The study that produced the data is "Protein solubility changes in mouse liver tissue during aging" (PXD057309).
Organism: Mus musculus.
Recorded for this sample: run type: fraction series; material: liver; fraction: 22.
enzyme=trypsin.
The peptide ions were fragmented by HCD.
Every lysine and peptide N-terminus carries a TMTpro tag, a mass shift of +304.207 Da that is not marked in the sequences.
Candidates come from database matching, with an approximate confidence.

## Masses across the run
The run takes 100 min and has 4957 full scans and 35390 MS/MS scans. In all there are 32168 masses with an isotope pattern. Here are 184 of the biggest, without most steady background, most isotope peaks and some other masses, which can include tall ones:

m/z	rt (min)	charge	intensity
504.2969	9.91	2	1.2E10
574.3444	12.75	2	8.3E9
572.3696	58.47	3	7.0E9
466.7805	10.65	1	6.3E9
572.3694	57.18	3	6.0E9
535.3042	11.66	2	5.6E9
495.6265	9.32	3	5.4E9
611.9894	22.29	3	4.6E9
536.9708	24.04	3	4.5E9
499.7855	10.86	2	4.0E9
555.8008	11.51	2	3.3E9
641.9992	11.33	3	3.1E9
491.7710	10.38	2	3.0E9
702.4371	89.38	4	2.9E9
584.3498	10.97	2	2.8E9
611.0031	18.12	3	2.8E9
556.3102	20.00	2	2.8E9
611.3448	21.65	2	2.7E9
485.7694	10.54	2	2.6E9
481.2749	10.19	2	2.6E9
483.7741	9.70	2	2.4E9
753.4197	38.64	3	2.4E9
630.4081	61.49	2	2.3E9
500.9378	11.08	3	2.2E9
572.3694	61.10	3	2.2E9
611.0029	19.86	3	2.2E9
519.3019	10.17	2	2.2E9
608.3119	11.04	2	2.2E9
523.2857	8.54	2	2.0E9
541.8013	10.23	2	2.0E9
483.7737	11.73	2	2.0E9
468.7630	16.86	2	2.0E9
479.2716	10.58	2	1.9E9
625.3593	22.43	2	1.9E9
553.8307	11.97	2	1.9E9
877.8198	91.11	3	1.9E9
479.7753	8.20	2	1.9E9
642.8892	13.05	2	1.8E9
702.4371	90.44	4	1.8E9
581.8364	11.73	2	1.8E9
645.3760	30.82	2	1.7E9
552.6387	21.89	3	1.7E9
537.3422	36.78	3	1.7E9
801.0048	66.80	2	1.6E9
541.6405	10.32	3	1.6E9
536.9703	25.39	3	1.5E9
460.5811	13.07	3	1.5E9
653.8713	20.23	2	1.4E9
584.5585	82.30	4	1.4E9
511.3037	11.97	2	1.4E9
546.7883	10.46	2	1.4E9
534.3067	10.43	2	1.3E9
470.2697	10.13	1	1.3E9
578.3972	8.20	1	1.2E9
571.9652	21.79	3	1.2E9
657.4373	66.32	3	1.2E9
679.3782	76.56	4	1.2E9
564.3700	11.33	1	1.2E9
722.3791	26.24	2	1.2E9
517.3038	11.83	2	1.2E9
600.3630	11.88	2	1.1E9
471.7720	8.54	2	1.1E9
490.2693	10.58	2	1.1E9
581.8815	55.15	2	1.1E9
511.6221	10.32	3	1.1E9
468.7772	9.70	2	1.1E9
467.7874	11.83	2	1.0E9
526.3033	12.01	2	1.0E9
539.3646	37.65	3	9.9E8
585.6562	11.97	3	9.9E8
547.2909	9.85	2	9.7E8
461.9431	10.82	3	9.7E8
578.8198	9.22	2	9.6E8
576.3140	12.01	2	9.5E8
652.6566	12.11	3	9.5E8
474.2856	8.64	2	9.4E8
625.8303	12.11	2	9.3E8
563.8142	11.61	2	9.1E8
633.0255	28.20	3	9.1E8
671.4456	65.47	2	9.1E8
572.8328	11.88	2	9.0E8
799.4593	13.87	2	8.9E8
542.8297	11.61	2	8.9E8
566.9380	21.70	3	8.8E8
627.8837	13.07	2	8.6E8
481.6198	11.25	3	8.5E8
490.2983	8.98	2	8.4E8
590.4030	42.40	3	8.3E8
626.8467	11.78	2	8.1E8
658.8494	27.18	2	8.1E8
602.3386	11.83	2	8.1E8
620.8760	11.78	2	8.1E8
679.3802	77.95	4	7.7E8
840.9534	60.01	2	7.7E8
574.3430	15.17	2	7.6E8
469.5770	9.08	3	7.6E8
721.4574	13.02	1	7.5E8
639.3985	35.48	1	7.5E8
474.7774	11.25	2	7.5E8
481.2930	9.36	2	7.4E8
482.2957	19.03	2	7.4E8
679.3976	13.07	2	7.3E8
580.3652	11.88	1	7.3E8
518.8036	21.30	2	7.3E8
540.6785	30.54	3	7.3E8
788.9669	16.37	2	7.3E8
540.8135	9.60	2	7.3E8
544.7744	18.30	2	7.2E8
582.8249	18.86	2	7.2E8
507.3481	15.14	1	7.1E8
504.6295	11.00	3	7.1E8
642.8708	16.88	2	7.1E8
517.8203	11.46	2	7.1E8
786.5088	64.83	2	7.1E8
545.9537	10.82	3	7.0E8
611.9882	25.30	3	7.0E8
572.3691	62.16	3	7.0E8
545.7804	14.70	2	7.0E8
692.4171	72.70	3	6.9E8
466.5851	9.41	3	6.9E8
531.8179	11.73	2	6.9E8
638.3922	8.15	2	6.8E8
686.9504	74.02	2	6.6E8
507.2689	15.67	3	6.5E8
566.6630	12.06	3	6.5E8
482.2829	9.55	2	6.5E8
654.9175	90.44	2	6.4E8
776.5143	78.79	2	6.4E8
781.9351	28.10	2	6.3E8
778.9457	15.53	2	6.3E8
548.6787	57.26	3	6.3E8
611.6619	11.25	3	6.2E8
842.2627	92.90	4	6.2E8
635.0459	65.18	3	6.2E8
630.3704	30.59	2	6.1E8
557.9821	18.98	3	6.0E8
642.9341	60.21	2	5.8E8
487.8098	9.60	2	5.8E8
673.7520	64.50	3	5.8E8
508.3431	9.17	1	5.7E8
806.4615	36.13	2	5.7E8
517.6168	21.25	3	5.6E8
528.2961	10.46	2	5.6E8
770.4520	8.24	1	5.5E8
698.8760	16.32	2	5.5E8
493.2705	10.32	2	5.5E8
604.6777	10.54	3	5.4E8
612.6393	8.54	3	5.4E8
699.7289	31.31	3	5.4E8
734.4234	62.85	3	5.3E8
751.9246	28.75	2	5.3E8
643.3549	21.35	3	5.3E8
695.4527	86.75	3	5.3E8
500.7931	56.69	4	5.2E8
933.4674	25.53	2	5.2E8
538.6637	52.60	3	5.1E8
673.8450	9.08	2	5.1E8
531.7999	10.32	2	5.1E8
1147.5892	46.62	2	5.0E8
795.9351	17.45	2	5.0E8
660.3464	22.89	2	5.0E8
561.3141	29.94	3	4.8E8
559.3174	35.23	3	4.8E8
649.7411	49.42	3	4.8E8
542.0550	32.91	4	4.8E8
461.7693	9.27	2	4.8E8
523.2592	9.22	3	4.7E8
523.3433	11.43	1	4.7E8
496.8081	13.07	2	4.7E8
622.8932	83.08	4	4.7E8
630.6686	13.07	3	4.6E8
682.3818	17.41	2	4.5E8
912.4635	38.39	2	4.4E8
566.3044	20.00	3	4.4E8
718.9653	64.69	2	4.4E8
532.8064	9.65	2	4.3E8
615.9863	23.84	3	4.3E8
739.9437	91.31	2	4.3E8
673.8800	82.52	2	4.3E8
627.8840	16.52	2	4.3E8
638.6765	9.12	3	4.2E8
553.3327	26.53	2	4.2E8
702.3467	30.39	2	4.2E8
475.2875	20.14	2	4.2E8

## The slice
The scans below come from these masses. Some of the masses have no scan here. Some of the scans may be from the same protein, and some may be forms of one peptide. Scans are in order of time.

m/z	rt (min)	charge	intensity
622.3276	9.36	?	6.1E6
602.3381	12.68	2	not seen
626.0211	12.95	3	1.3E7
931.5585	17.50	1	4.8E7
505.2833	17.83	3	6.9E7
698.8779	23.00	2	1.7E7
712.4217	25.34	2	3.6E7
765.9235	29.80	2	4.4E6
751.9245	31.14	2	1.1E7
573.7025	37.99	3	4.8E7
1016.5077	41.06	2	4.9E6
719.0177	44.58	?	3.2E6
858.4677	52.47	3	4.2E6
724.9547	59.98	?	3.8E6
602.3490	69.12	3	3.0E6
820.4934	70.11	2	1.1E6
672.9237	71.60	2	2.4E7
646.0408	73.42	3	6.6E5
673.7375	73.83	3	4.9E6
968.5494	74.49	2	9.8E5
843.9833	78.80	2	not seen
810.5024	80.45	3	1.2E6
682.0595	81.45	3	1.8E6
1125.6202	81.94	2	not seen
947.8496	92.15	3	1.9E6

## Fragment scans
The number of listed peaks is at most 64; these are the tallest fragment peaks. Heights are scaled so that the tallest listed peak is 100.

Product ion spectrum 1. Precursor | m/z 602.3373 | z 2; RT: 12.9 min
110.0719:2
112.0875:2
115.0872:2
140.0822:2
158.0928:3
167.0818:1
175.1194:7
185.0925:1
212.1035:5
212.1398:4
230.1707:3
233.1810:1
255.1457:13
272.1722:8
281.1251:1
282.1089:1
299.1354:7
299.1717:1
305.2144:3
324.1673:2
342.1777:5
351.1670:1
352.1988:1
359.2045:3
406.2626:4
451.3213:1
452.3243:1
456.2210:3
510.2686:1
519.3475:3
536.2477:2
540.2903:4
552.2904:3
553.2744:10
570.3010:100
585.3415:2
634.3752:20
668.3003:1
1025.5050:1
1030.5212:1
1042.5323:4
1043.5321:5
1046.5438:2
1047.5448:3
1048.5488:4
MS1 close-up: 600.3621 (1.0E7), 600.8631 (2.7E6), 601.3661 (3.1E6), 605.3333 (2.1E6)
Peak annotations:
* 175.1194 = y1
* 272.1722 = y2
* 359.2045 = y3
* 570.3010 = y5
* 406.2626 = b1
* 519.3475 = b2
* 634.3752 = b3
* 158.0928 = y1-NH3
* 255.1457 = y2-NH3
* 342.1777 = y3-NH3
* 456.2210 = y4-NH3
* 552.2904 = y5-H2O
* 553.2744 = y5-NH3
* 668.3003 = y6-NH3
* 167.0818 = int. SP-H2O
* 185.0925 = int. SP
* 212.1035 = int. PN
* 281.1251 = int. PNS-H2O
* 299.1354 = int. PNS
* 112.0875 = imm(R-NH3)
* 305.2144 = cleaved tag
Proposed peptide: TLDPNSPR
Confidence: firm, 99%
Alternatives: none in contention

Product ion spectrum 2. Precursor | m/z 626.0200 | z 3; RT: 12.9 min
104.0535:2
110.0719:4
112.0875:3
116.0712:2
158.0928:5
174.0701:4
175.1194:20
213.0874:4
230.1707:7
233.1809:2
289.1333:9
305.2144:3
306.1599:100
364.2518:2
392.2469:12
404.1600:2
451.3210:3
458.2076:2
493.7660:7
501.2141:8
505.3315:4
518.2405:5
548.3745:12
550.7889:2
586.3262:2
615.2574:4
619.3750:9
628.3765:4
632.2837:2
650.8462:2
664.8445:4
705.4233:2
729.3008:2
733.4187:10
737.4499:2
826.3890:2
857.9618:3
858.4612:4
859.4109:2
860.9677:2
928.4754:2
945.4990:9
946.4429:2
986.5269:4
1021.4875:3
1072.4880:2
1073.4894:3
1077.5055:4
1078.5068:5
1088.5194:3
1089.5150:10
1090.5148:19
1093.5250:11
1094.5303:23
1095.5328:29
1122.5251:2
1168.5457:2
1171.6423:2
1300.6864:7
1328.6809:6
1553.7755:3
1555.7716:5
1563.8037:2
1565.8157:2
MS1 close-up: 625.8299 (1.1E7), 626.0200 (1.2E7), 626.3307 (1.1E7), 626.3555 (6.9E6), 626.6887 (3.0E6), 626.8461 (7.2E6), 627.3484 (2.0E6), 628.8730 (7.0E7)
Peak annotations:
* 451.3210 = y1
* 548.3745 = y2
* 392.2469 = b1
* 986.5269 = b6
* 493.7660 = b6 2+
* 550.7889 = b7 2+
* 1328.6809 = b9
* 664.8445 = b9 2+
* 628.3765 = b3-NH3
* 364.2518 = a1
* 1300.6864 = a9
* 112.0875 = imm(R-NH3)
* 305.2144 = cleaved tag
Proposed peptide: SPRPEDNVEPK
Confidence: good, 90%
Alternatives: none in contention
Apparently also in the isolation window: SINNPDMR, charge 2, m/z 625.83; its peaks: y1 175.1194, y2 306.1599, b2 505.3315, y4 518.2405, b3 619.3750, y5 632.2837, b4 733.4187, y7 859.4109, b6 945.4990

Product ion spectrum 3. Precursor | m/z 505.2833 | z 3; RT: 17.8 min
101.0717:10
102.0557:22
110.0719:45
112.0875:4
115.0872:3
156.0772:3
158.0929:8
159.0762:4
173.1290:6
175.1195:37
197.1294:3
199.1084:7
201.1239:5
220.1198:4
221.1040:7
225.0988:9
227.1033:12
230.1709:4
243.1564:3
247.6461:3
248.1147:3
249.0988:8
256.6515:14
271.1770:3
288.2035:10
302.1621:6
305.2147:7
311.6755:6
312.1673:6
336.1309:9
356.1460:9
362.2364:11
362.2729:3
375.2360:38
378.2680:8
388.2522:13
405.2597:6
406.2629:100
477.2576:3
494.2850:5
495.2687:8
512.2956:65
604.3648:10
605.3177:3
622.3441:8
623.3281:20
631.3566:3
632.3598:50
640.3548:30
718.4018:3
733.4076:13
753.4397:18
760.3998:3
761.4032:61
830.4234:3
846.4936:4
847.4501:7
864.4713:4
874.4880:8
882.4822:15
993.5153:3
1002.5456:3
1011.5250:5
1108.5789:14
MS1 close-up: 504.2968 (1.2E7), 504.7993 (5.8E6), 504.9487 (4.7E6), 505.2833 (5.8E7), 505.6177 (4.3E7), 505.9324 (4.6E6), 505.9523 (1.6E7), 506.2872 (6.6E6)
Peak annotations:
* 175.1195 = y1
* 288.2035 = y2
* 375.2360 = y3
* 512.2956 = y4
* 256.6515 = y4 2+
* 640.3548 = y5
* 753.4397 = y6
* 882.4822 = y7
* 1011.5250 = y8
* 1108.5789 = y9
* 406.2629 = b1
* 632.3598 = b3
* 761.4032 = b4
* 874.4880 = b5
* 1002.5456 = b6
* 158.0929 = y1-NH3
* 271.1770 = y2-NH3
* 494.2850 = y4-H2O
* 495.2687 = y4-NH3
* 247.6461 = y4-H2O 2+
* 622.3441 = y5-H2O
* 623.3281 = y5-NH3
* 311.6755 = y5-H2O 2+
* 312.1673 = y5-NH3 2+
* 864.4713 = y7-H2O
* 993.5153 = y8-H2O
* 378.2680 = a1
* 604.3648 = a3
* 733.4076 = a4
* 846.4936 = a5
* 173.1290 = int. SL-CO
* 199.1084 = int. PE-CO
* 201.1239 = int. SL
* 225.0988 = int. HS
* 227.1033 = int. PE
* 356.1460 = int. PEE
* 101.0717 = imm(Q)
* 102.0557 = imm(E)
* 110.0719 = imm(H)
* 112.0875 = imm(R-NH3)
* 305.2147 = cleaved tag
Proposed peptide: TPEELQHSLR
Confidence: firm, 99%
Alternatives: none in contention

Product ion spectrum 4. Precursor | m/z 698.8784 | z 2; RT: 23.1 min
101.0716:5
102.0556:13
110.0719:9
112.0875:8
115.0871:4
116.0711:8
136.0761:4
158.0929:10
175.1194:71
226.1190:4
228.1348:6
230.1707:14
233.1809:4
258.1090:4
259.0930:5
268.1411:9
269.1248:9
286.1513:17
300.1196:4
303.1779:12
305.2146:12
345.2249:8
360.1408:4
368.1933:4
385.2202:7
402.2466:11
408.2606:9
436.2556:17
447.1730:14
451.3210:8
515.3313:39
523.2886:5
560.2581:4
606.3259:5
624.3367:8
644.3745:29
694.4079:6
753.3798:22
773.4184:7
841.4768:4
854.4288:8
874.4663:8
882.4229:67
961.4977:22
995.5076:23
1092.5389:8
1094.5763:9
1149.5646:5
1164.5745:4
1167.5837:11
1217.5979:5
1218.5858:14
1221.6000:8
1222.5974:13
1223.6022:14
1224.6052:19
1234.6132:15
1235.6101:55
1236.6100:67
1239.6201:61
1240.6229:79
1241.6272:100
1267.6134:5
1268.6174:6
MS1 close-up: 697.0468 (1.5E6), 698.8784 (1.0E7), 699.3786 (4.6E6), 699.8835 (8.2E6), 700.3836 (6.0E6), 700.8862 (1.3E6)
Peak annotations:
* 175.1194 = y1
* 303.1779 = y2
* 402.2466 = y3
* 515.3313 = y4
* 644.3745 = y5
* 773.4184 = y6
* 874.4663 = y7
* 961.4977 = y8
* 436.2556 = b1
* 523.2886 = b2
* 624.3367 = b3
* 753.3798 = b4
* 882.4229 = b5
* 995.5076 = b6
* 1094.5763 = b7
* 158.0929 = y1-NH3
* 286.1513 = y2-NH3
* 385.2202 = y3-NH3
* 606.3259 = b3-H2O
* 408.2606 = a1
* 854.4288 = a5
* 360.1408 = int. TEE
* 447.1730 = int. STEE
* 101.0716 = imm(Q)
* 102.0556 = imm(E)
* 112.0875 = imm(R-NH3)
* 305.2146 = cleaved tag
Proposed peptide: MSTEEIVQR
Confidence: firm, 99%
Alternatives: none in contention

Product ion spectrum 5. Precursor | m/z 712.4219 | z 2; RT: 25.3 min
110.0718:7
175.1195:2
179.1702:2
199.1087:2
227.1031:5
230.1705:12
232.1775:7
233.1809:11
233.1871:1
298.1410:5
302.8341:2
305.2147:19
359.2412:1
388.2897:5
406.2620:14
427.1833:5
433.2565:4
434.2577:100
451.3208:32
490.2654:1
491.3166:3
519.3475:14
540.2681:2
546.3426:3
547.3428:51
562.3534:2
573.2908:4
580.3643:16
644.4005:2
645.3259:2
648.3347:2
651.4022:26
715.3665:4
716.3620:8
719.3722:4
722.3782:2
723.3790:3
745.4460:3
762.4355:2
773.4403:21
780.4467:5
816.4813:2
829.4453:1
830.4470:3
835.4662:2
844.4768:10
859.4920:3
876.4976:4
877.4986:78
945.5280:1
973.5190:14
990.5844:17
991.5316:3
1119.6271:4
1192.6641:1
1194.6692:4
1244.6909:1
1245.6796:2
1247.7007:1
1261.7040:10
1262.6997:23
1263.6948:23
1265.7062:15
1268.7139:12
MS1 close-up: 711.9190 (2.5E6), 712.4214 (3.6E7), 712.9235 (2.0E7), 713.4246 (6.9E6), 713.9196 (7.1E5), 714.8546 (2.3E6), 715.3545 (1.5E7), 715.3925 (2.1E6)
Peak annotations:
* 451.3208 = y1
* 580.3643 = y2
* 651.4022 = y3
* 780.4467 = y4
* 877.4986 = y5
* 990.5844 = y6
* 434.2577 = b1
* 547.3428 = b2
* 644.4005 = b3
* 773.4403 = b4
* 844.4768 = b5
* 973.5190 = b6
* 562.3534 = y2-H2O
* 762.4355 = y4-H2O
* 859.4920 = y5-H2O
* 406.2620 = a1
* 519.3475 = a2
* 745.4460 = a4
* 816.4813 = a5
* 945.5280 = a6
* 199.1087 = int. PE-CO
* 227.1031 = int. PE
* 298.1410 = int. PEA
* 427.1833 = int. PEAE
* 305.2147 = cleaved tag
Proposed peptide: ELPEAEK
Confidence: firm, 99%
Alternatives: none in contention

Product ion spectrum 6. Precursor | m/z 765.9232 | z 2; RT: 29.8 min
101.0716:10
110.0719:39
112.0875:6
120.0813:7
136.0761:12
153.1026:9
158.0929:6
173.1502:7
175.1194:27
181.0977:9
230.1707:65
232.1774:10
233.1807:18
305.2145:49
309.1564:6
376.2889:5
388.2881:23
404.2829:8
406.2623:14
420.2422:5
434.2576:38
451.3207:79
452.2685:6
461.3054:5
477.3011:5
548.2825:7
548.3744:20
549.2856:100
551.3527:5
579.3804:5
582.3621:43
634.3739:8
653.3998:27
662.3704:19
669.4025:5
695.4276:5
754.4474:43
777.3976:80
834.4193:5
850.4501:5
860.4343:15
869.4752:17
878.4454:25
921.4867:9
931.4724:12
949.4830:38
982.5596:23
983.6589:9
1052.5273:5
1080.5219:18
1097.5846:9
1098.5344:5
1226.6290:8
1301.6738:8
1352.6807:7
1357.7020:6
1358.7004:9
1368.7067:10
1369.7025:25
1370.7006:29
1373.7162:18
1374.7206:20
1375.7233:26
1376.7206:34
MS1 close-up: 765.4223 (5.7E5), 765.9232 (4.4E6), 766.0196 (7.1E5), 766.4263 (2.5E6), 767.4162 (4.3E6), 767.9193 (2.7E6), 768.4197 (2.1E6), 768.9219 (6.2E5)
Peak annotations:
* 451.3207 = y1
* 582.3621 = y2
* 653.3998 = y3
* 754.4474 = y4
* 869.4752 = y5
* 982.5596 = y6
* 1097.5846 = y7
* 434.2576 = b1
* 549.2856 = b2
* 662.3704 = b3
* 777.3976 = b4
* 878.4454 = b5
* 949.4830 = b6
* 1080.5219 = b7
* 860.4343 = b5-H2O
* 931.4724 = b6-H2O
* 406.2623 = a1
* 634.3739 = a3
* 850.4501 = a5
* 921.4867 = a6
* 1052.5273 = a7
* 305.2145 = cleaved tag
Proposed peptide: EDIDTAMK
Confidence: firm, 99%
Alternatives: none in contention

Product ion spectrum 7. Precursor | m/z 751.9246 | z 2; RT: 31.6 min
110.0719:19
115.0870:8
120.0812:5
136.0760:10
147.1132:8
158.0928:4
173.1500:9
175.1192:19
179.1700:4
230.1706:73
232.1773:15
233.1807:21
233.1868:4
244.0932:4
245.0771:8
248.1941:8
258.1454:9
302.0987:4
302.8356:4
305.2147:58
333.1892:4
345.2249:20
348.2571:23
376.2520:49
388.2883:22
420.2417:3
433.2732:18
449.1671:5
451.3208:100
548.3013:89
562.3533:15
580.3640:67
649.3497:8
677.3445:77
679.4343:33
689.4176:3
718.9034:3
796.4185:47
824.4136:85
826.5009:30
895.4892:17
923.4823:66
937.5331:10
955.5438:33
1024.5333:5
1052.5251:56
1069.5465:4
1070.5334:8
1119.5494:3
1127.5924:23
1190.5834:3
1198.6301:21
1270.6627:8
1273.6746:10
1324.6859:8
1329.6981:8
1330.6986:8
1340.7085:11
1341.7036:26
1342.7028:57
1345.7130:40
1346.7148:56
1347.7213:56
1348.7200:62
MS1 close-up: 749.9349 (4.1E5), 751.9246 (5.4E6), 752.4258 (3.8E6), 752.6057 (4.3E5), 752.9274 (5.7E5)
Peak annotations:
* 451.3208 = y1
* 580.3640 = y2
* 679.4343 = y3
* 826.5009 = y4
* 955.5438 = y5
* 1127.5924 = y7
* 376.2520 = b1
* 433.2732 = b2
* 548.3013 = b3
* 677.3445 = b4
* 824.4136 = b5
* 923.4823 = b6
* 1052.5251 = b7
* 562.3533 = y2-H2O
* 937.5331 = y5-H2O
* 348.2571 = a1
* 649.3497 = a4
* 796.4185 = a5
* 895.4892 = a6
* 1024.5333 = a7
* 245.0771 = int. DE
* 302.0987 = int. GDE
* 449.1671 = int. GDEF
* 120.0812 = imm(F)
* 305.2147 = cleaved tag
Proposed peptide: AGDEFVEK
Confidence: firm, 99%
Alternatives: none in contention

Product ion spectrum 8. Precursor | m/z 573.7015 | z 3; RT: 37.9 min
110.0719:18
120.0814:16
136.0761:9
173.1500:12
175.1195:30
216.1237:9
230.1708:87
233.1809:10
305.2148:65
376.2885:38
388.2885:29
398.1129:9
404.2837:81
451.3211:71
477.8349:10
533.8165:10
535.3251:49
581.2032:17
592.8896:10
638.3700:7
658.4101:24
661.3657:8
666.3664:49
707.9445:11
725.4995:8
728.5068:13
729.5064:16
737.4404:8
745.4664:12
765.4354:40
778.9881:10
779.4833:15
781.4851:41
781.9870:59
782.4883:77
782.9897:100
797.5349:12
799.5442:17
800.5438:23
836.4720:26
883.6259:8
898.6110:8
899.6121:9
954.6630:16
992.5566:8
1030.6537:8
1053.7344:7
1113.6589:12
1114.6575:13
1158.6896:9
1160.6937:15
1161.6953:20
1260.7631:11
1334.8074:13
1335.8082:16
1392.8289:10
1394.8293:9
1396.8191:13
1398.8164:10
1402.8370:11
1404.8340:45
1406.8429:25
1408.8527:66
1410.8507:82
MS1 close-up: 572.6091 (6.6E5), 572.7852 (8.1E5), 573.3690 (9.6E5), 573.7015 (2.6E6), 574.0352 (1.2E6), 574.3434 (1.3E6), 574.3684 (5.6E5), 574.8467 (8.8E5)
Peak annotations:
* 451.3211 = y1
* 883.6259 = y2
* 954.6630 = y3
* 477.8349 = y3 2+
* 1053.7344 = y4
* 592.8896 = y5 2+
* 658.4101 = y6 2+
* 404.2837 = b1
* 535.3251 = b2
* 666.3664 = b3
* 765.4354 = b4
* 836.4720 = b5
* 376.2885 = a1
* 638.3700 = a3
* 737.4404 = a4
* 305.2148 = cleaved tag
Proposed peptide: VMMVAKK
Confidence: firm, 99%
Alternatives: none in contention

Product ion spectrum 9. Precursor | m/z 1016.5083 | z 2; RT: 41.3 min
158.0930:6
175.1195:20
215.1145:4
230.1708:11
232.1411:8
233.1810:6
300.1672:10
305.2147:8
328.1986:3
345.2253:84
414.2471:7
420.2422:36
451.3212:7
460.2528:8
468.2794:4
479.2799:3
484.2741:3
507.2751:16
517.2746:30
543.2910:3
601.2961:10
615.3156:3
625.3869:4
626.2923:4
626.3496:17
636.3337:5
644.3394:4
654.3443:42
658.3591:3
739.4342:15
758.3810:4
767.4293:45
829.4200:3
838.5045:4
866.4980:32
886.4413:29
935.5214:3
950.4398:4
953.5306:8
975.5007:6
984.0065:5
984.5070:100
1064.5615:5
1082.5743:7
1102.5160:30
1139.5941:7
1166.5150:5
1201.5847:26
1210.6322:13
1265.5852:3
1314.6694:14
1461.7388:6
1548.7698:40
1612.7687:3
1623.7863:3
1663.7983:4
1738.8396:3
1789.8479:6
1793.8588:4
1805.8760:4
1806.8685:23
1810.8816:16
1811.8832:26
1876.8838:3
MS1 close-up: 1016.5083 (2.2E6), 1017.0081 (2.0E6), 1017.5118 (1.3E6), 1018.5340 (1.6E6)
Peak annotations:
* 175.1195 = y1
* 232.1411 = y2
* 345.2253 = y3
* 460.2528 = y4
* 950.4398 = y9
* 1166.5150 = y11
* 1265.5852 = y12
* 1612.7687 = y15
* 420.2422 = b1
* 507.2751 = b2
* 654.3443 = b3
* 767.4293 = b4
* 866.4980 = b5
* 953.5306 = b6
* 1082.5743 = b7
* 1139.5941 = b8
* 1210.6322 = b9
* 158.0930 = y1-NH3
* 215.1145 = y2-NH3
* 328.1986 = y3-NH3
* 543.2910 = y5-CH4SO
* 644.3394 = y6-CH4SO
* 758.3810 = y7-CH4SO
* 829.4200 = y8-CH4SO
* 886.4413 = y9-CH4SO
* 1102.5160 = y11-CH4SO
* 1201.5847 = y12-CH4SO
* 1314.6694 = y13-CH4SO
* 1461.7388 = y14-CH4SO
* 1548.7698 = y15-CH4SO
* 636.3337 = b3-H2O
* 935.5214 = b6-H2O
* 1064.5615 = b7-H2O
* 1623.7863 = b13-CH4SO
* 479.2799 = a2
* 626.3496 = a3
* 739.4342 = a4
* 838.5045 = a5
* 984.5070 = p-CH4SO 2+
* 305.2147 = cleaved tag
Proposed peptide: DSFIVSEGANTM[Oxidation]DIGR
Confidence: firm, 99%
Alternatives: none in contention

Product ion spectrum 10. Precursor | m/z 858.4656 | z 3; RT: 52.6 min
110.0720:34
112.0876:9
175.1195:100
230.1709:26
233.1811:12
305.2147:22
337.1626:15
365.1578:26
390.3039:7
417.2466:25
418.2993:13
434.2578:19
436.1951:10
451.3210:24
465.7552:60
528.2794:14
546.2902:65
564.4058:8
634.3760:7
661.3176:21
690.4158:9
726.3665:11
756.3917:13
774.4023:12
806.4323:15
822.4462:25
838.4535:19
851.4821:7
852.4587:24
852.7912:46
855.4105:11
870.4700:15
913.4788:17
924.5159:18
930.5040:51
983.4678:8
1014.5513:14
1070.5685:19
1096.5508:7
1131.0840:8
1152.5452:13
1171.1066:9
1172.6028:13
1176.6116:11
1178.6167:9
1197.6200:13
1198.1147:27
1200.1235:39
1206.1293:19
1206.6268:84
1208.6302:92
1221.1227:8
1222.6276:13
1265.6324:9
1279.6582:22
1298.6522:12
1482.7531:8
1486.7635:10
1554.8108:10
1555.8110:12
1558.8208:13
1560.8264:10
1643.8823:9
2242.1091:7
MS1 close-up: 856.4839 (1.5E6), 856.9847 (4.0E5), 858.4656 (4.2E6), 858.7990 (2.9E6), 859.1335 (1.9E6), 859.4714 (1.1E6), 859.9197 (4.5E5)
Peak annotations:
* 175.1195 = y1
* 417.2466 = y3
* 546.2902 = y4
* 661.3176 = y5
* 930.5040 = y7
* 465.7552 = y7 2+
* 924.5159 = y12 2+
* 1070.5685 = y14 2+
* 434.2578 = b1
* 726.3665 = b3
* 855.4105 = b4
* 983.4678 = b5
* 1096.5508 = b6
* 1643.8823 = b8
* 822.4462 = b8 2+
* 1014.5513 = b11 2+
* 528.2794 = y4-H2O
* 913.4788 = y7-NH3
* 851.4821 = y11-NH3 2+
* 870.4700 = b9-NH3 2+
* 852.4587 = p-H2O 3+
* 852.7912 = p-NH3 3+
* 112.0876 = imm(R-NH3)
* 305.2147 = cleaved tag
Proposed peptide: EYEEQIKDLRDELER
Confidence: firm, 99%
Alternatives: none in contention
Apparently also in the isolation window: ISEMEEELK, charge 2, m/z 858.48; its peaks: y1 451.3210, y2 564.4058, b3 634.3760, b7 1152.5452, b8 1265.6324, y8 1298.6522

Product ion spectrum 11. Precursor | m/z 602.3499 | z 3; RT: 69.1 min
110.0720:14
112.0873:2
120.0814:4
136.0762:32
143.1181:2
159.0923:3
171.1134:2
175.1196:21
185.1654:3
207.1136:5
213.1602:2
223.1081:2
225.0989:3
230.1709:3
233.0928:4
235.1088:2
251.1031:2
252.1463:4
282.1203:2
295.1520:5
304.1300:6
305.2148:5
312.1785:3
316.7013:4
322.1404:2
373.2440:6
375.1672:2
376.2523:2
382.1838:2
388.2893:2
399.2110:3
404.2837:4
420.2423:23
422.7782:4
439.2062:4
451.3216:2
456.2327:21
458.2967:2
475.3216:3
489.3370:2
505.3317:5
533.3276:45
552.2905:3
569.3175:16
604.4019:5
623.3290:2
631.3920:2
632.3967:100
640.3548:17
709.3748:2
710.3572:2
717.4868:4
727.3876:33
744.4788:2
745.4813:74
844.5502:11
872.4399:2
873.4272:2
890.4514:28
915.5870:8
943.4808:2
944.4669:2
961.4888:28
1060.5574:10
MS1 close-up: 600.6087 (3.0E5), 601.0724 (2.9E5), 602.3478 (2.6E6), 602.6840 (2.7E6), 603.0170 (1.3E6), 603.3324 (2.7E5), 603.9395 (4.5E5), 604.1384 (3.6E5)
Peak annotations:
* 175.1196 = y1
* 312.1785 = y2
* 399.2110 = y3
* 456.2327 = y4
* 569.3175 = y5
* 640.3548 = y6
* 727.3876 = y7
* 890.4514 = y8
* 961.4888 = y9
* 1060.5574 = y10
* 420.2423 = b1
* 533.3276 = b2
* 632.3967 = b3
* 745.4813 = b4
* 844.5502 = b5
* 915.5870 = b6
* 295.1520 = y2-NH3
* 382.1838 = y3-NH3
* 439.2062 = y4-NH3
* 552.2905 = y5-NH3
* 623.3290 = y6-NH3
* 709.3748 = y7-H2O
* 710.3572 = y7-NH3
* 872.4399 = y8-H2O
* 873.4272 = y8-NH3
* 943.4808 = y9-H2O
* 944.4669 = y9-NH3
* 505.3317 = a2
* 604.4019 = a3
* 717.4868 = a4
* 143.1181 = int. VA-CO
* 171.1134 = int. VA
* 185.1654 = int. IV-CO
* 207.1136 = int. AY-CO
* 213.1602 = int. IV
* 223.1081 = int. YS-CO
* 225.0989 = int. SH
* 233.0928 = int. YS-H2O
* 235.1088 = int. AY
* 251.1031 = int. YS
* 282.1203 = int. GSH
* 304.1300 = int. AYS-H2O
* 322.1404 = int. AYS
* 110.0720 = imm(H)
* 112.0873 = imm(R-NH3)
* 136.0762 = imm(Y)
* 305.2148 = cleaved tag
Proposed peptide: DIVLVAYSALGSHR
Confidence: firm, 99%
Alternatives: none in contention

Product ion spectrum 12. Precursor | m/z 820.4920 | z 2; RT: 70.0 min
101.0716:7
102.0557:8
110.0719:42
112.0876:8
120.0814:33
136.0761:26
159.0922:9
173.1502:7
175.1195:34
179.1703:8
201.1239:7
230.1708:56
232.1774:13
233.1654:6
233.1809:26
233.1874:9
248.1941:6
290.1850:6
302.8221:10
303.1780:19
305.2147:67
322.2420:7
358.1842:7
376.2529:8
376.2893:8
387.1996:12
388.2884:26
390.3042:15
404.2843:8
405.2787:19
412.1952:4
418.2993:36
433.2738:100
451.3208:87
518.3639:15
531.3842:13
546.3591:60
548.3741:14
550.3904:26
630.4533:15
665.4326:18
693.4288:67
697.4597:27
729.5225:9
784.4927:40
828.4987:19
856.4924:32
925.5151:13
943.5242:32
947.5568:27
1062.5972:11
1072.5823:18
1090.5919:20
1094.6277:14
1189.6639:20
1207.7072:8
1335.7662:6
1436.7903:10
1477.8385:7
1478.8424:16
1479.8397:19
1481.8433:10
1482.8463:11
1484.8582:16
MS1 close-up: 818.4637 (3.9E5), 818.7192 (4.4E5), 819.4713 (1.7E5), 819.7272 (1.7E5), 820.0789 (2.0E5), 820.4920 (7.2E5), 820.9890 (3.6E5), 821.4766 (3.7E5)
Peak annotations:
* 451.3208 = y1
* 550.3904 = y2
* 697.4597 = y3
* 784.4927 = y4
* 947.5568 = y5
* 1094.6277 = y6
* 1207.7072 = y7
* 433.2738 = b1
* 546.3591 = b2
* 693.4288 = b3
* 856.4924 = b4
* 943.5242 = b5
* 1090.5919 = b6
* 1189.6639 = b7
* 925.5151 = b5-H2O
* 1072.5823 = b6-H2O
* 405.2787 = a1
* 518.3639 = a2
* 665.4326 = a3
* 828.4987 = a4
* 1062.5972 = a6
* 101.0716 = imm(Q)
* 120.0814 = imm(F)
* 136.0761 = imm(Y)
* 305.2147 = cleaved tag
Proposed peptide: QLFYSFVK
Confidence: firm, 99%
Alternatives: none in contention

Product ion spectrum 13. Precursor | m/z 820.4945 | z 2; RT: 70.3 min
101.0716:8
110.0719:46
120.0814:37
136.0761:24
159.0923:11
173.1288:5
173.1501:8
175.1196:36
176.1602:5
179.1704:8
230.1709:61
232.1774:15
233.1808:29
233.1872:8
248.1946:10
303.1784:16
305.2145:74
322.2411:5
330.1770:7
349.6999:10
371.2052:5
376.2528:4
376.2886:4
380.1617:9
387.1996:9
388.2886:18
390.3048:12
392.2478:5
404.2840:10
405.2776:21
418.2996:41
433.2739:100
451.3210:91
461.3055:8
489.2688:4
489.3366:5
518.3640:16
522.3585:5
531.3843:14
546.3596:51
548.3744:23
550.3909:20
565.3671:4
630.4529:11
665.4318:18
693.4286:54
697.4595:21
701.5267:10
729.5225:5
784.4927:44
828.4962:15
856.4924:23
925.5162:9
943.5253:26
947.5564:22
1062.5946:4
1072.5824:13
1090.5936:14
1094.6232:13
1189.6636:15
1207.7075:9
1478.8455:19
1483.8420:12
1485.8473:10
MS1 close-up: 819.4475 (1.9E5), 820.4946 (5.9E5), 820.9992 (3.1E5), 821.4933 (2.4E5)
Same precursor as scan 12 and at about the same time. Shared peaks include scan 12's b7, y1, y2, y3, y4, y5, y6 and y7.
Peak annotations:
* 451.3210 = y1
* 550.3909 = y2
* 697.4595 = y3
* 784.4927 = y4
* 947.5564 = y5
* 1094.6232 = y6
* 1207.7075 = y7
* 433.2739 = b1
* 546.3596 = b2
* 693.4286 = b3
* 856.4924 = b4
* 943.5253 = b5
* 1090.5936 = b6
* 1189.6636 = b7
* 925.5162 = b5-H2O
* 1072.5824 = b6-H2O
* 405.2776 = a1
* 518.3640 = a2
* 665.4318 = a3
* 828.4962 = a4
* 1062.5946 = a6
* 101.0716 = imm(Q)
* 120.0814 = imm(F)
* 136.0761 = imm(Y)
* 305.2145 = cleaved tag
Proposed peptide: QLFYSFVK
Confidence: firm, 99%
Alternatives: none in contention

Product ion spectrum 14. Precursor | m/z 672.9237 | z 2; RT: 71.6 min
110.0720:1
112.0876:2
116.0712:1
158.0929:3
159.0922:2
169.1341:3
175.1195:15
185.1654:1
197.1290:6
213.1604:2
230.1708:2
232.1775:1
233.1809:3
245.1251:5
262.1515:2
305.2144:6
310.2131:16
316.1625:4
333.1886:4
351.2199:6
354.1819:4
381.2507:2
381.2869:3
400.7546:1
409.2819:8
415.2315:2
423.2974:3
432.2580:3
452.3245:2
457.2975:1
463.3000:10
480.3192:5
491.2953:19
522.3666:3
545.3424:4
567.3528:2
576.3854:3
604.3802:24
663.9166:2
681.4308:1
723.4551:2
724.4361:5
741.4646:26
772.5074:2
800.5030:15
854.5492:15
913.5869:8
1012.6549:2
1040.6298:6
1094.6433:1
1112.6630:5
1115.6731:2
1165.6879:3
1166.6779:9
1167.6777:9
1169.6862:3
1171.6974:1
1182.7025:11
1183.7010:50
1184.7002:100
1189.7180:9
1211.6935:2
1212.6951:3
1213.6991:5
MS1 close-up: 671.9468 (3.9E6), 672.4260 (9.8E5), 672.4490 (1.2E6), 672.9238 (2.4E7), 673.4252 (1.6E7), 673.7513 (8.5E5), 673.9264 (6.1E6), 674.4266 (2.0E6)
Peak annotations:
* 175.1195 = y1
* 262.1515 = y2
* 333.1886 = y3
* 432.2580 = y4
* 545.3424 = y5
* 741.4646 = y7
* 854.5492 = y8
* 491.2953 = b1
* 604.3802 = b2
* 800.5030 = b4
* 913.5869 = b5
* 1012.6549 = b6
* 158.0929 = y1-NH3
* 245.1251 = y2-NH3
* 316.1625 = y3-NH3
* 415.2315 = y4-NH3
* 723.4551 = y7-H2O
* 724.4361 = y7-NH3
* 463.3000 = a1
* 576.3854 = a2
* 772.5074 = a4
* 663.9166 = p-H2O 2+
* 310.2131 = int. LPV
* 409.2819 = int. PVLV
* 423.2974 = int. LPVL
* 480.3192 = int. PVLVA
* 567.3528 = int. PVLVAS
* 112.0876 = imm(R-NH3)
* 159.0922 = imm(W)
* 305.2144 = cleaved tag
Proposed peptide: WLPVLVASR
Confidence: firm, 99%
Alternatives: none in contention

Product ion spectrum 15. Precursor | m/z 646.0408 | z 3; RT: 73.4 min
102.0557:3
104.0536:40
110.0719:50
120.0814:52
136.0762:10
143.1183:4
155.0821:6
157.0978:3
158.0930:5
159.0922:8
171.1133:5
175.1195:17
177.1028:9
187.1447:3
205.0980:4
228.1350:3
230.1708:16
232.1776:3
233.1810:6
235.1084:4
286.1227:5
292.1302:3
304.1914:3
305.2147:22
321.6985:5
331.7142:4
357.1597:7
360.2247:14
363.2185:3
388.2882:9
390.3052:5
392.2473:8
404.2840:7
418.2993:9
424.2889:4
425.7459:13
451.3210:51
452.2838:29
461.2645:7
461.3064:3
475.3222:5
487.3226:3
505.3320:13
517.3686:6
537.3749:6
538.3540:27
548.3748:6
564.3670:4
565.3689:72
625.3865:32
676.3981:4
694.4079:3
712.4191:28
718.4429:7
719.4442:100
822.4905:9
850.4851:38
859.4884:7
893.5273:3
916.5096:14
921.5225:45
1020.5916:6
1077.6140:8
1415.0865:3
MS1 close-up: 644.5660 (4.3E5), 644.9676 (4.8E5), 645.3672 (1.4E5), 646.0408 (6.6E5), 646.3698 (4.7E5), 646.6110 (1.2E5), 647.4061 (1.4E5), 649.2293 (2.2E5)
Peak annotations:
* 451.3210 = y1
* 538.3540 = y2
* 625.3865 = y3
* 712.4191 = y4
* 859.4884 = y5
* 916.5096 = y6
* 452.2838 = b1
* 565.3689 = b2
* 719.4442 = b4
* 850.4851 = b5
* 921.5225 = b6
* 1020.5916 = b7
* 1077.6140 = b8
* 304.1914 = y3-H2O 2+
* 694.4079 = y4-H2O
* 424.2889 = a1
* 537.3749 = a2
* 822.4905 = a5
* 893.5273 = a6
* 143.1183 = int. AV-CO
* 155.0821 = int. PG
* 157.0978 = int. VG
* 171.1133 = int. AV
* 177.1028 = int. GF-CO
* 205.0980 = int. GF
* 228.1350 = int. AVG
* 235.1084 = int. FS
* 286.1227 = int. PGM
* 292.1302 = int. GFS
* 357.1597 = int. PGMA
* 104.0536 = imm(M)
* 120.0814 = imm(F)
* 305.2147 = cleaved tag
Proposed peptide: FLPGMAVGFSSSK
Confidence: good, 90%
Alternatives: none in contention

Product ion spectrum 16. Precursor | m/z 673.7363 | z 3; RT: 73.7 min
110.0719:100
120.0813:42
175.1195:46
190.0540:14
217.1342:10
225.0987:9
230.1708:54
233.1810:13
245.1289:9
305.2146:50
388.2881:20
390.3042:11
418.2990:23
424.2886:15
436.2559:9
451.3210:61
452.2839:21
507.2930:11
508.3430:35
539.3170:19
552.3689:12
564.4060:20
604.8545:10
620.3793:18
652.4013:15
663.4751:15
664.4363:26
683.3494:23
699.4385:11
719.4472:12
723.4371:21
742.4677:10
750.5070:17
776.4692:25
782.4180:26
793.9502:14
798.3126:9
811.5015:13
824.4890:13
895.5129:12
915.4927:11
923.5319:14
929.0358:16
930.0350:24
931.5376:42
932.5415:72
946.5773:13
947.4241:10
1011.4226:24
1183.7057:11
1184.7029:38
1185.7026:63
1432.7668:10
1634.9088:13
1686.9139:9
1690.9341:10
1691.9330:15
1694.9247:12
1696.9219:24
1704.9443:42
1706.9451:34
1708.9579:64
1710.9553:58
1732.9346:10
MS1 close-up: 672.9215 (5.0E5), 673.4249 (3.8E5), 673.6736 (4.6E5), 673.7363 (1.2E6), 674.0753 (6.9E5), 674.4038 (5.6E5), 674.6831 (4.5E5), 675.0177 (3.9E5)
Peak annotations:
* 451.3210 = y1
* 508.3430 = y2
* 664.4363 = y4
* 811.5015 = y5
* 452.2839 = b1
* 539.3170 = b2
* 652.4013 = b3
* 723.4371 = b4
* 824.4890 = b5
* 604.8545 = b8 2+
* 424.2886 = a1
* 120.0813 = imm(F)
* 305.2146 = cleaved tag
Proposed peptide: FSIATLRDFGVGK
Confidence: firm, 99%
Alternatives: none in contention

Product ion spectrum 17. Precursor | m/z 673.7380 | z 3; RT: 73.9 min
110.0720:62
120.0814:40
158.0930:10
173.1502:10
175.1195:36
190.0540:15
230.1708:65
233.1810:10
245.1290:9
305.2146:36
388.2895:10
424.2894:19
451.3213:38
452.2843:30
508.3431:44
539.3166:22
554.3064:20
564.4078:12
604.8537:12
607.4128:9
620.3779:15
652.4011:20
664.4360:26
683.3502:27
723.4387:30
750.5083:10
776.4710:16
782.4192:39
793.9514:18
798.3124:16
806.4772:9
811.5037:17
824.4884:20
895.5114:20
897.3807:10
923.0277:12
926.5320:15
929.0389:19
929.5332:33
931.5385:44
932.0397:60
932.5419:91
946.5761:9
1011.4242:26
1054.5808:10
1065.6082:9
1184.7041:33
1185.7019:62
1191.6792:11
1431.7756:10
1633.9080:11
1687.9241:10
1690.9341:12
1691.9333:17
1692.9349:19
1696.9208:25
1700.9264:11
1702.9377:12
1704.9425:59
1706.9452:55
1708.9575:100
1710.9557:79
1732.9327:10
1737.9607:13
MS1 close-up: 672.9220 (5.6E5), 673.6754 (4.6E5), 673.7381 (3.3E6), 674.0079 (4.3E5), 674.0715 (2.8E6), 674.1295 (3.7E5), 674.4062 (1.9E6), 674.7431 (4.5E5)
The same precursor as scan 16 and at about the same time. Recurring here: scan 16's b3, b4, b5, b8 2+, y1, y2, y4 and y5.
Peak annotations:
* 451.3213 = y1
* 508.3431 = y2
* 607.4128 = y3
* 664.4360 = y4
* 811.5037 = y5
* 926.5320 = y6
* 452.2843 = b1
* 539.3166 = b2
* 652.4011 = b3
* 723.4387 = b4
* 824.4884 = b5
* 604.8537 = b8 2+
* 1065.6082 = y7-NH3
* 806.4772 = b5-H2O
* 1191.6792 = b8-NH3
* 424.2894 = a1
* 120.0814 = imm(F)
* 305.2146 = cleaved tag
Proposed peptide: FSIATLRDFGVGK
Confidence: firm, 99%
Alternatives: none in contention

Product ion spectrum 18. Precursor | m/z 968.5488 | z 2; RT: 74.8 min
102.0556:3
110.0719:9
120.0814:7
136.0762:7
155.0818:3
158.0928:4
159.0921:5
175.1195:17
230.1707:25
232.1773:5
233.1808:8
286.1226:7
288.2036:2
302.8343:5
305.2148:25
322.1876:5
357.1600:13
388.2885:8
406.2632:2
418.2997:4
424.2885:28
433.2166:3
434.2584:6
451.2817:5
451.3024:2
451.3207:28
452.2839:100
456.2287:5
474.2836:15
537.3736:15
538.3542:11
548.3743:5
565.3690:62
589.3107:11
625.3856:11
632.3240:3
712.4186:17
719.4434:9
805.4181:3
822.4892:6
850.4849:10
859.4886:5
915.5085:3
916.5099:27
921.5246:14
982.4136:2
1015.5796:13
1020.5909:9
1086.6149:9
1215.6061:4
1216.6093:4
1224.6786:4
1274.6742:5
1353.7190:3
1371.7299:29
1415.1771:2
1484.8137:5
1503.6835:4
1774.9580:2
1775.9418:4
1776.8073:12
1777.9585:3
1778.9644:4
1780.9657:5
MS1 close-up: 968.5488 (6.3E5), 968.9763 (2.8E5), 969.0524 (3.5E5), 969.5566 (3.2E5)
The same neutral mass as scan 15, at another charge. Shared peaks include that scan's b6, b7, y1, y2, y3, y4, y5 and y6.
Peak annotations:
* 451.3207 = y1
* 538.3542 = y2
* 625.3856 = y3
* 712.4186 = y4
* 859.4886 = y5
* 916.5099 = y6
* 1015.5796 = y7
* 1086.6149 = y8
* 1274.6742 = y10
* 1371.7299 = y11
* 1484.8137 = y12
* 452.2839 = b1
* 565.3690 = b2
* 719.4434 = b4
* 850.4849 = b5
* 921.5246 = b6
* 1020.5909 = b7
* 1224.6786 = b9
* 1353.7190 = y11-H2O
* 424.2885 = a1
* 537.3736 = a2
* 822.4892 = a5
* 155.0818 = int. PG
* 286.1226 = int. PGM
* 357.1600 = int. PGMA
* 456.2287 = int. PGMAV
* 120.0814 = imm(F)
* 305.2148 = cleaved tag
Proposed peptide: FLPGMAVGFSSSK
Confidence: firm, 99%
Alternatives: none in contention

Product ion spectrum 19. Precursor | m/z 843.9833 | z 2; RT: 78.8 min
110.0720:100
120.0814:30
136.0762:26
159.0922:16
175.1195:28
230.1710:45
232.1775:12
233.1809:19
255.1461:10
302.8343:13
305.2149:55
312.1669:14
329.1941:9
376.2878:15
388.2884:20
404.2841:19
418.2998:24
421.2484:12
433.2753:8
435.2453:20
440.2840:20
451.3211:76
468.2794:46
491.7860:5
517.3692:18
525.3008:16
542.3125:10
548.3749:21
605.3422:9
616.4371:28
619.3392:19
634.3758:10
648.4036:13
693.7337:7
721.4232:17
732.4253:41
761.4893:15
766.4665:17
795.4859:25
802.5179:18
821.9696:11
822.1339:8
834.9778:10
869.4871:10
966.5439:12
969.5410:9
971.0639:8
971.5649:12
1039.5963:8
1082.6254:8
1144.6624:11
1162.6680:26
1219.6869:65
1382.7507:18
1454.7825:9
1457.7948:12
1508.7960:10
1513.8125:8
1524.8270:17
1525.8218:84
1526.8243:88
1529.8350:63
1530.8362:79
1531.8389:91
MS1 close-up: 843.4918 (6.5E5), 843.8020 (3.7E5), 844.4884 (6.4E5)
Peak annotations:
* 175.1195 = y1
* 329.1941 = y3
* 605.3422 = y5
* 966.5439 = y8
* 1162.6680 = y10
* 1219.6869 = y11
* 468.2794 = b1
* 525.3008 = b2
* 721.4232 = b4
* 969.5410 = b6
* 1082.6254 = b7
* 255.1461 = y2-NH3
* 312.1669 = y3-NH3
* 1144.6624 = y10-H2O
* 440.2840 = a1
* 834.9778 = p-H2O 2+
* 120.0814 = imm(F)
* 136.0762 = imm(Y)
* 305.2149 = cleaved tag
Proposed peptide: YGPVFTIYLGPR
Confidence: firm, 99%
Alternatives: none in contention

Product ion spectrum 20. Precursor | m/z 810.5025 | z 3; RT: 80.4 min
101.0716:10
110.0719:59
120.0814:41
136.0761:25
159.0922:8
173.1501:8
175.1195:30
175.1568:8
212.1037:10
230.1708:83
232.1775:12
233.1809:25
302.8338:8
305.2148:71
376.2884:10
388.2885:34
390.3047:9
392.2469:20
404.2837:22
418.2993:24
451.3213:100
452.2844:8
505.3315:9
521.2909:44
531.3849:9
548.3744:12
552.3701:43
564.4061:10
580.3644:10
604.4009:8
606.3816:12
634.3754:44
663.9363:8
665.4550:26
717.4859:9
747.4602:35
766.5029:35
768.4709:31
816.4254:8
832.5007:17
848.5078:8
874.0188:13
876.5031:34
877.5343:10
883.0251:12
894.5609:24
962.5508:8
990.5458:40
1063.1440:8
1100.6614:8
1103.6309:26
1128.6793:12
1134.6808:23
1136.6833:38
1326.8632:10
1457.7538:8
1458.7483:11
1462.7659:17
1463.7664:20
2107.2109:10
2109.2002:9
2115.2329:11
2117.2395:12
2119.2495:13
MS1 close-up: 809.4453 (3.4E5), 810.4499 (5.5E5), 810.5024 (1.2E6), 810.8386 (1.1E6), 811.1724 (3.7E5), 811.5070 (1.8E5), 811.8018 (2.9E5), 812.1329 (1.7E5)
Peak annotations:
* 451.3213 = y1
* 552.3701 = y2
* 665.4550 = y3
* 766.5029 = y4
* 894.5609 = y5
* 1326.8632 = y6
* 663.9363 = y6 2+
* 392.2469 = b1
* 521.2909 = b2
* 634.3754 = b3
* 747.4602 = b4
* 876.5031 = b5
* 990.5458 = b6
* 1103.6309 = b7
* 768.4709 = b8 2+
* 832.5007 = b9 2+
* 883.0251 = b10 2+
* 877.5343 = y5-NH3
* 874.0188 = b10-H2O 2+
* 606.3816 = a3
* 848.5078 = a5
* 962.5508 = a6
* 101.0716 = imm(Q)
* 305.2148 = cleaved tag
Proposed peptide: SEILENIKQTLTK
Confidence: firm, 99%
Alternatives: none in contention

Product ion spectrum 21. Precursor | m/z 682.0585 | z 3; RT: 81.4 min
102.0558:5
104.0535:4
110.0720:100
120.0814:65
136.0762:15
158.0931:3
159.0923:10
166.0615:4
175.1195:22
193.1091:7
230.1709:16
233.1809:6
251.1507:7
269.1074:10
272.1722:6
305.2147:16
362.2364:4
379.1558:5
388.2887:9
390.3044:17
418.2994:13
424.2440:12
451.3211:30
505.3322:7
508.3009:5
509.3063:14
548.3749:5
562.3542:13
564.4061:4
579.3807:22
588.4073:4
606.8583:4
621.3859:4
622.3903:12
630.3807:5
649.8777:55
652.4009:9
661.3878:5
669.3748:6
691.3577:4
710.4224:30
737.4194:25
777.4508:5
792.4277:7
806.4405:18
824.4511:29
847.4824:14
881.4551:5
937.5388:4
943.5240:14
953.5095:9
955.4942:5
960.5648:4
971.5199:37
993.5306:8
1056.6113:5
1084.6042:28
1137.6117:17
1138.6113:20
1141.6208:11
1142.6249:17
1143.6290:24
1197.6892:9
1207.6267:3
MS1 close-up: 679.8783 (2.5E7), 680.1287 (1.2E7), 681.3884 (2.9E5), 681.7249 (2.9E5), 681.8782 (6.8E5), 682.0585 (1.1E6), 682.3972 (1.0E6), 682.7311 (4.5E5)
Peak annotations:
* 451.3211 = y1
* 579.3807 = y2
* 710.4224 = y3
* 847.4824 = y4
* 424.2440 = y4 2+
* 960.5648 = y5
* 362.2364 = b1
* 509.3063 = b2
* 622.3903 = b3
* 737.4194 = b4
* 824.4511 = b5
* 971.5199 = b6
* 1084.6042 = b7
* 1197.6892 = b8
* 562.3542 = y2-NH3
* 806.4405 = b5-H2O
* 953.5095 = b6-H2O
* 943.5240 = a6
* 1056.6113 = a7
* 251.1507 = int. IH
* 269.1074 = int. HM
* 104.0535 = imm(M)
* 110.0720 = imm(H)
* 120.0814 = imm(F)
* 305.2147 = cleaved tag
Proposed peptide: GFIDSFLIHMQK
Confidence: firm, 99%
Alternatives: none in contention

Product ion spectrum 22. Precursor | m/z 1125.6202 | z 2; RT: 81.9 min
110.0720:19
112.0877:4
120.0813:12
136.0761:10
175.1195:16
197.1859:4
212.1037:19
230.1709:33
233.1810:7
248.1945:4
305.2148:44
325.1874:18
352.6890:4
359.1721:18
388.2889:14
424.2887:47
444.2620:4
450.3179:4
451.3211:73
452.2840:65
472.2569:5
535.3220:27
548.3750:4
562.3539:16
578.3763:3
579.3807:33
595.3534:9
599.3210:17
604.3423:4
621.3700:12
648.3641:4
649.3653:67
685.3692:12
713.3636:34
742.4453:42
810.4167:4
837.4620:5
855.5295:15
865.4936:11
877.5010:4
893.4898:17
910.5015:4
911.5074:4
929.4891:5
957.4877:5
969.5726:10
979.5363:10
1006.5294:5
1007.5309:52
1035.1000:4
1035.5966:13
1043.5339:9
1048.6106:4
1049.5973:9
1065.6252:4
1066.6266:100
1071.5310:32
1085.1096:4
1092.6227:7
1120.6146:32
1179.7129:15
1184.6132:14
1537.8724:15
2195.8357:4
Peak annotations:
* 451.3211 = y1
* 579.3807 = y2
* 742.4453 = y3
* 855.5295 = y4
* 969.5726 = y5
* 1066.6266 = y6
* 1179.7129 = y7
* 1537.8724 = y10
* 452.2840 = b1
* 599.3210 = b2
* 713.3636 = b3
* 810.4167 = b4
* 957.4877 = b5
* 1071.5310 = b6
* 1184.6132 = b7
* 562.3539 = y2-NH3
* 1049.5973 = y6-NH3
* 535.3220 = b2-CH4SO
* 649.3653 = b3-CH4SO
* 893.4898 = b5-CH4SO
* 1007.5309 = b6-CH4SO
* 1120.6146 = b7-CH4SO
* 424.2887 = a1
* 685.3692 = a3
* 929.4891 = a5
* 1043.5339 = a6
* 212.1037 = int. NP
* 325.1874 = int. NLP
* 359.1721 = int. NPF
* 472.2569 = int. PFNL
* 120.0813 = imm(F)
* 136.0761 = imm(Y)
* 305.2148 = cleaved tag
Proposed peptide: FM[Oxidation]NPFNLPNLYQK
Confidence: firm, 99%
Alternatives: none in contention

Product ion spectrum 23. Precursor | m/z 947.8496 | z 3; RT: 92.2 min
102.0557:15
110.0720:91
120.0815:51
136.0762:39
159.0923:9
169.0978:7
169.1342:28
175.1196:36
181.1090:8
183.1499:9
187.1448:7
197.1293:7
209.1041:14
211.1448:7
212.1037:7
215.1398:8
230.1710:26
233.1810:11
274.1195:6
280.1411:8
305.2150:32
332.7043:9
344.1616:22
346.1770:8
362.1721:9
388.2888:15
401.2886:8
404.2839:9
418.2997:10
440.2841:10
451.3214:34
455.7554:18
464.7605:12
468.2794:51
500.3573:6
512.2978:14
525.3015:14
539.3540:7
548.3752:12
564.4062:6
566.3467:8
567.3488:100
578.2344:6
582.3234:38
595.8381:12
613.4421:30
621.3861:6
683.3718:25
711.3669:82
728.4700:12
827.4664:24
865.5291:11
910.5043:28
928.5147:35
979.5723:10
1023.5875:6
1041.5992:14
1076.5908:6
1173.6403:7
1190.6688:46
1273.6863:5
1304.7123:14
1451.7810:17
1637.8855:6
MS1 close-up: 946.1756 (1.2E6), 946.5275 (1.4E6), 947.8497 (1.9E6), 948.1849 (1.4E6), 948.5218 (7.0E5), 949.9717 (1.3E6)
Peak annotations:
* 175.1196 = y1
* 401.2886 = y3
* 500.3573 = y4
* 613.4421 = y5
* 728.4700 = y6
* 865.5291 = y7
* 979.5723 = y8
* 1190.6688 = y10
* 595.8381 = y10 2+
* 1304.7123 = y11
* 1451.7810 = y12
* 1637.8855 = y14
* 468.2794 = b1
* 567.3488 = b2
* 827.4664 = b4
* 928.5147 = b5
* 1041.5992 = b6
* 1076.5908 = y9-NH3
* 1173.6403 = y10-NH3
* 910.5043 = b5-H2O
* 1023.5875 = b6-H2O
* 1273.6863 = b8-H2O
* 440.2841 = a1
* 539.3540 = a2
* 169.1342 = int. VP-CO
* 187.1448 = int. TL-CO
* 197.1293 = int. VP
* 212.1037 = int. NP
* 215.1398 = int. TL
* 344.1616 = int. PYT-H2O
* 362.1721 = int. PYT
* 578.2344 = int. PNNHD
* 110.0720 = imm(H)
* 120.0815 = imm(F)
* 136.0762 = imm(Y)
* 305.2150 = cleaved tag
Proposed peptide: YVPYTLYSVFNPNNHDLVLIR
Confidence: firm, 99%
Alternatives: none in contention

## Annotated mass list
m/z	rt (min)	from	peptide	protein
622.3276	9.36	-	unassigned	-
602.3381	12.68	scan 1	TLDPNSPR	Cyp2a5 (or a close relative)
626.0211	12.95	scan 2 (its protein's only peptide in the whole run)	SPRPEDNVEPK	Shroom2 (rests on one peptide)
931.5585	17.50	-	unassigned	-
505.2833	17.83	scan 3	TPEELQHSLR	Hacl1
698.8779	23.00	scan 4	MSTEEIVQR	Psmc3
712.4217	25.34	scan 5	ELPEAEK	Tfam
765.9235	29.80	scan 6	EDIDTAMK	Hadh
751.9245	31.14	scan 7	AGDEFVEK	Hadh
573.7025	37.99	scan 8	VMMVAKK	Pdia3
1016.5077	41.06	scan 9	DSFIVSEGANTM[Oxidation]DIGR	Hacl1
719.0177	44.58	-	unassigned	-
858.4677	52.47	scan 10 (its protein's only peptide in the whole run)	EYEEQIKDLRDELER	Gimap4 (rests on one peptide)
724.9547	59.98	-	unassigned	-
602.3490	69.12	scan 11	DIVLVAYSALGSHR	Akr1c6
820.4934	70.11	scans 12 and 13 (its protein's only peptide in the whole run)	QLFYSFVK	Casd1 (rests on one peptide)
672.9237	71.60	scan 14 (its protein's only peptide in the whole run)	WLPVLVASR	Slc29a1 (rests on one peptide)
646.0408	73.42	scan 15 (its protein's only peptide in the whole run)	FLPGMAVGFSSSK	Srm (rests on one peptide)
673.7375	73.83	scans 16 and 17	FSIATLRDFGVGK	Cyp2a5
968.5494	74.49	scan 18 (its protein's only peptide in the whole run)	FLPGMAVGFSSSK	Srm (rests on one peptide)
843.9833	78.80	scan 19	YGPVFTIYLGPR	Cyp2a5
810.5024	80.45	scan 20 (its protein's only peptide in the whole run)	SEILENIKQTLTK	Eea1 (rests on one peptide)
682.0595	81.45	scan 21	GFIDSFLIHMQK	a variant or close relative of Cyp2a5
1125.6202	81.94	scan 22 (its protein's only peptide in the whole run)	FM[Oxidation]NPFNLPNLYQK	Stip1 (rests on one peptide)
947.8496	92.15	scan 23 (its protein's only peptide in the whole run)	YVPYTLYSVFNPNNHDLVLIR	Hgfac (rests on one peptide)

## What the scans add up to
- Scans 1, 16, 17, 19 and 21: 4 peptides of Cytochrome P450 2A5 (Cyp2a5, P20852) or of its close relatives.
- Scans 3 and 9: 2 peptides of 2-hydroxyacyl-CoA lyase 1 (Hacl1, Q9QXE0). These scans cover residues 394-409 and 537-546 of its 581 residues.
- Scans 6 and 7: 2 peptides of Hydroxyacyl-coenzyme A dehydrogenase, mitochondrial (Hadh, Q61425). These scans cover residues 88-95 and 242-249 of its 314 residues.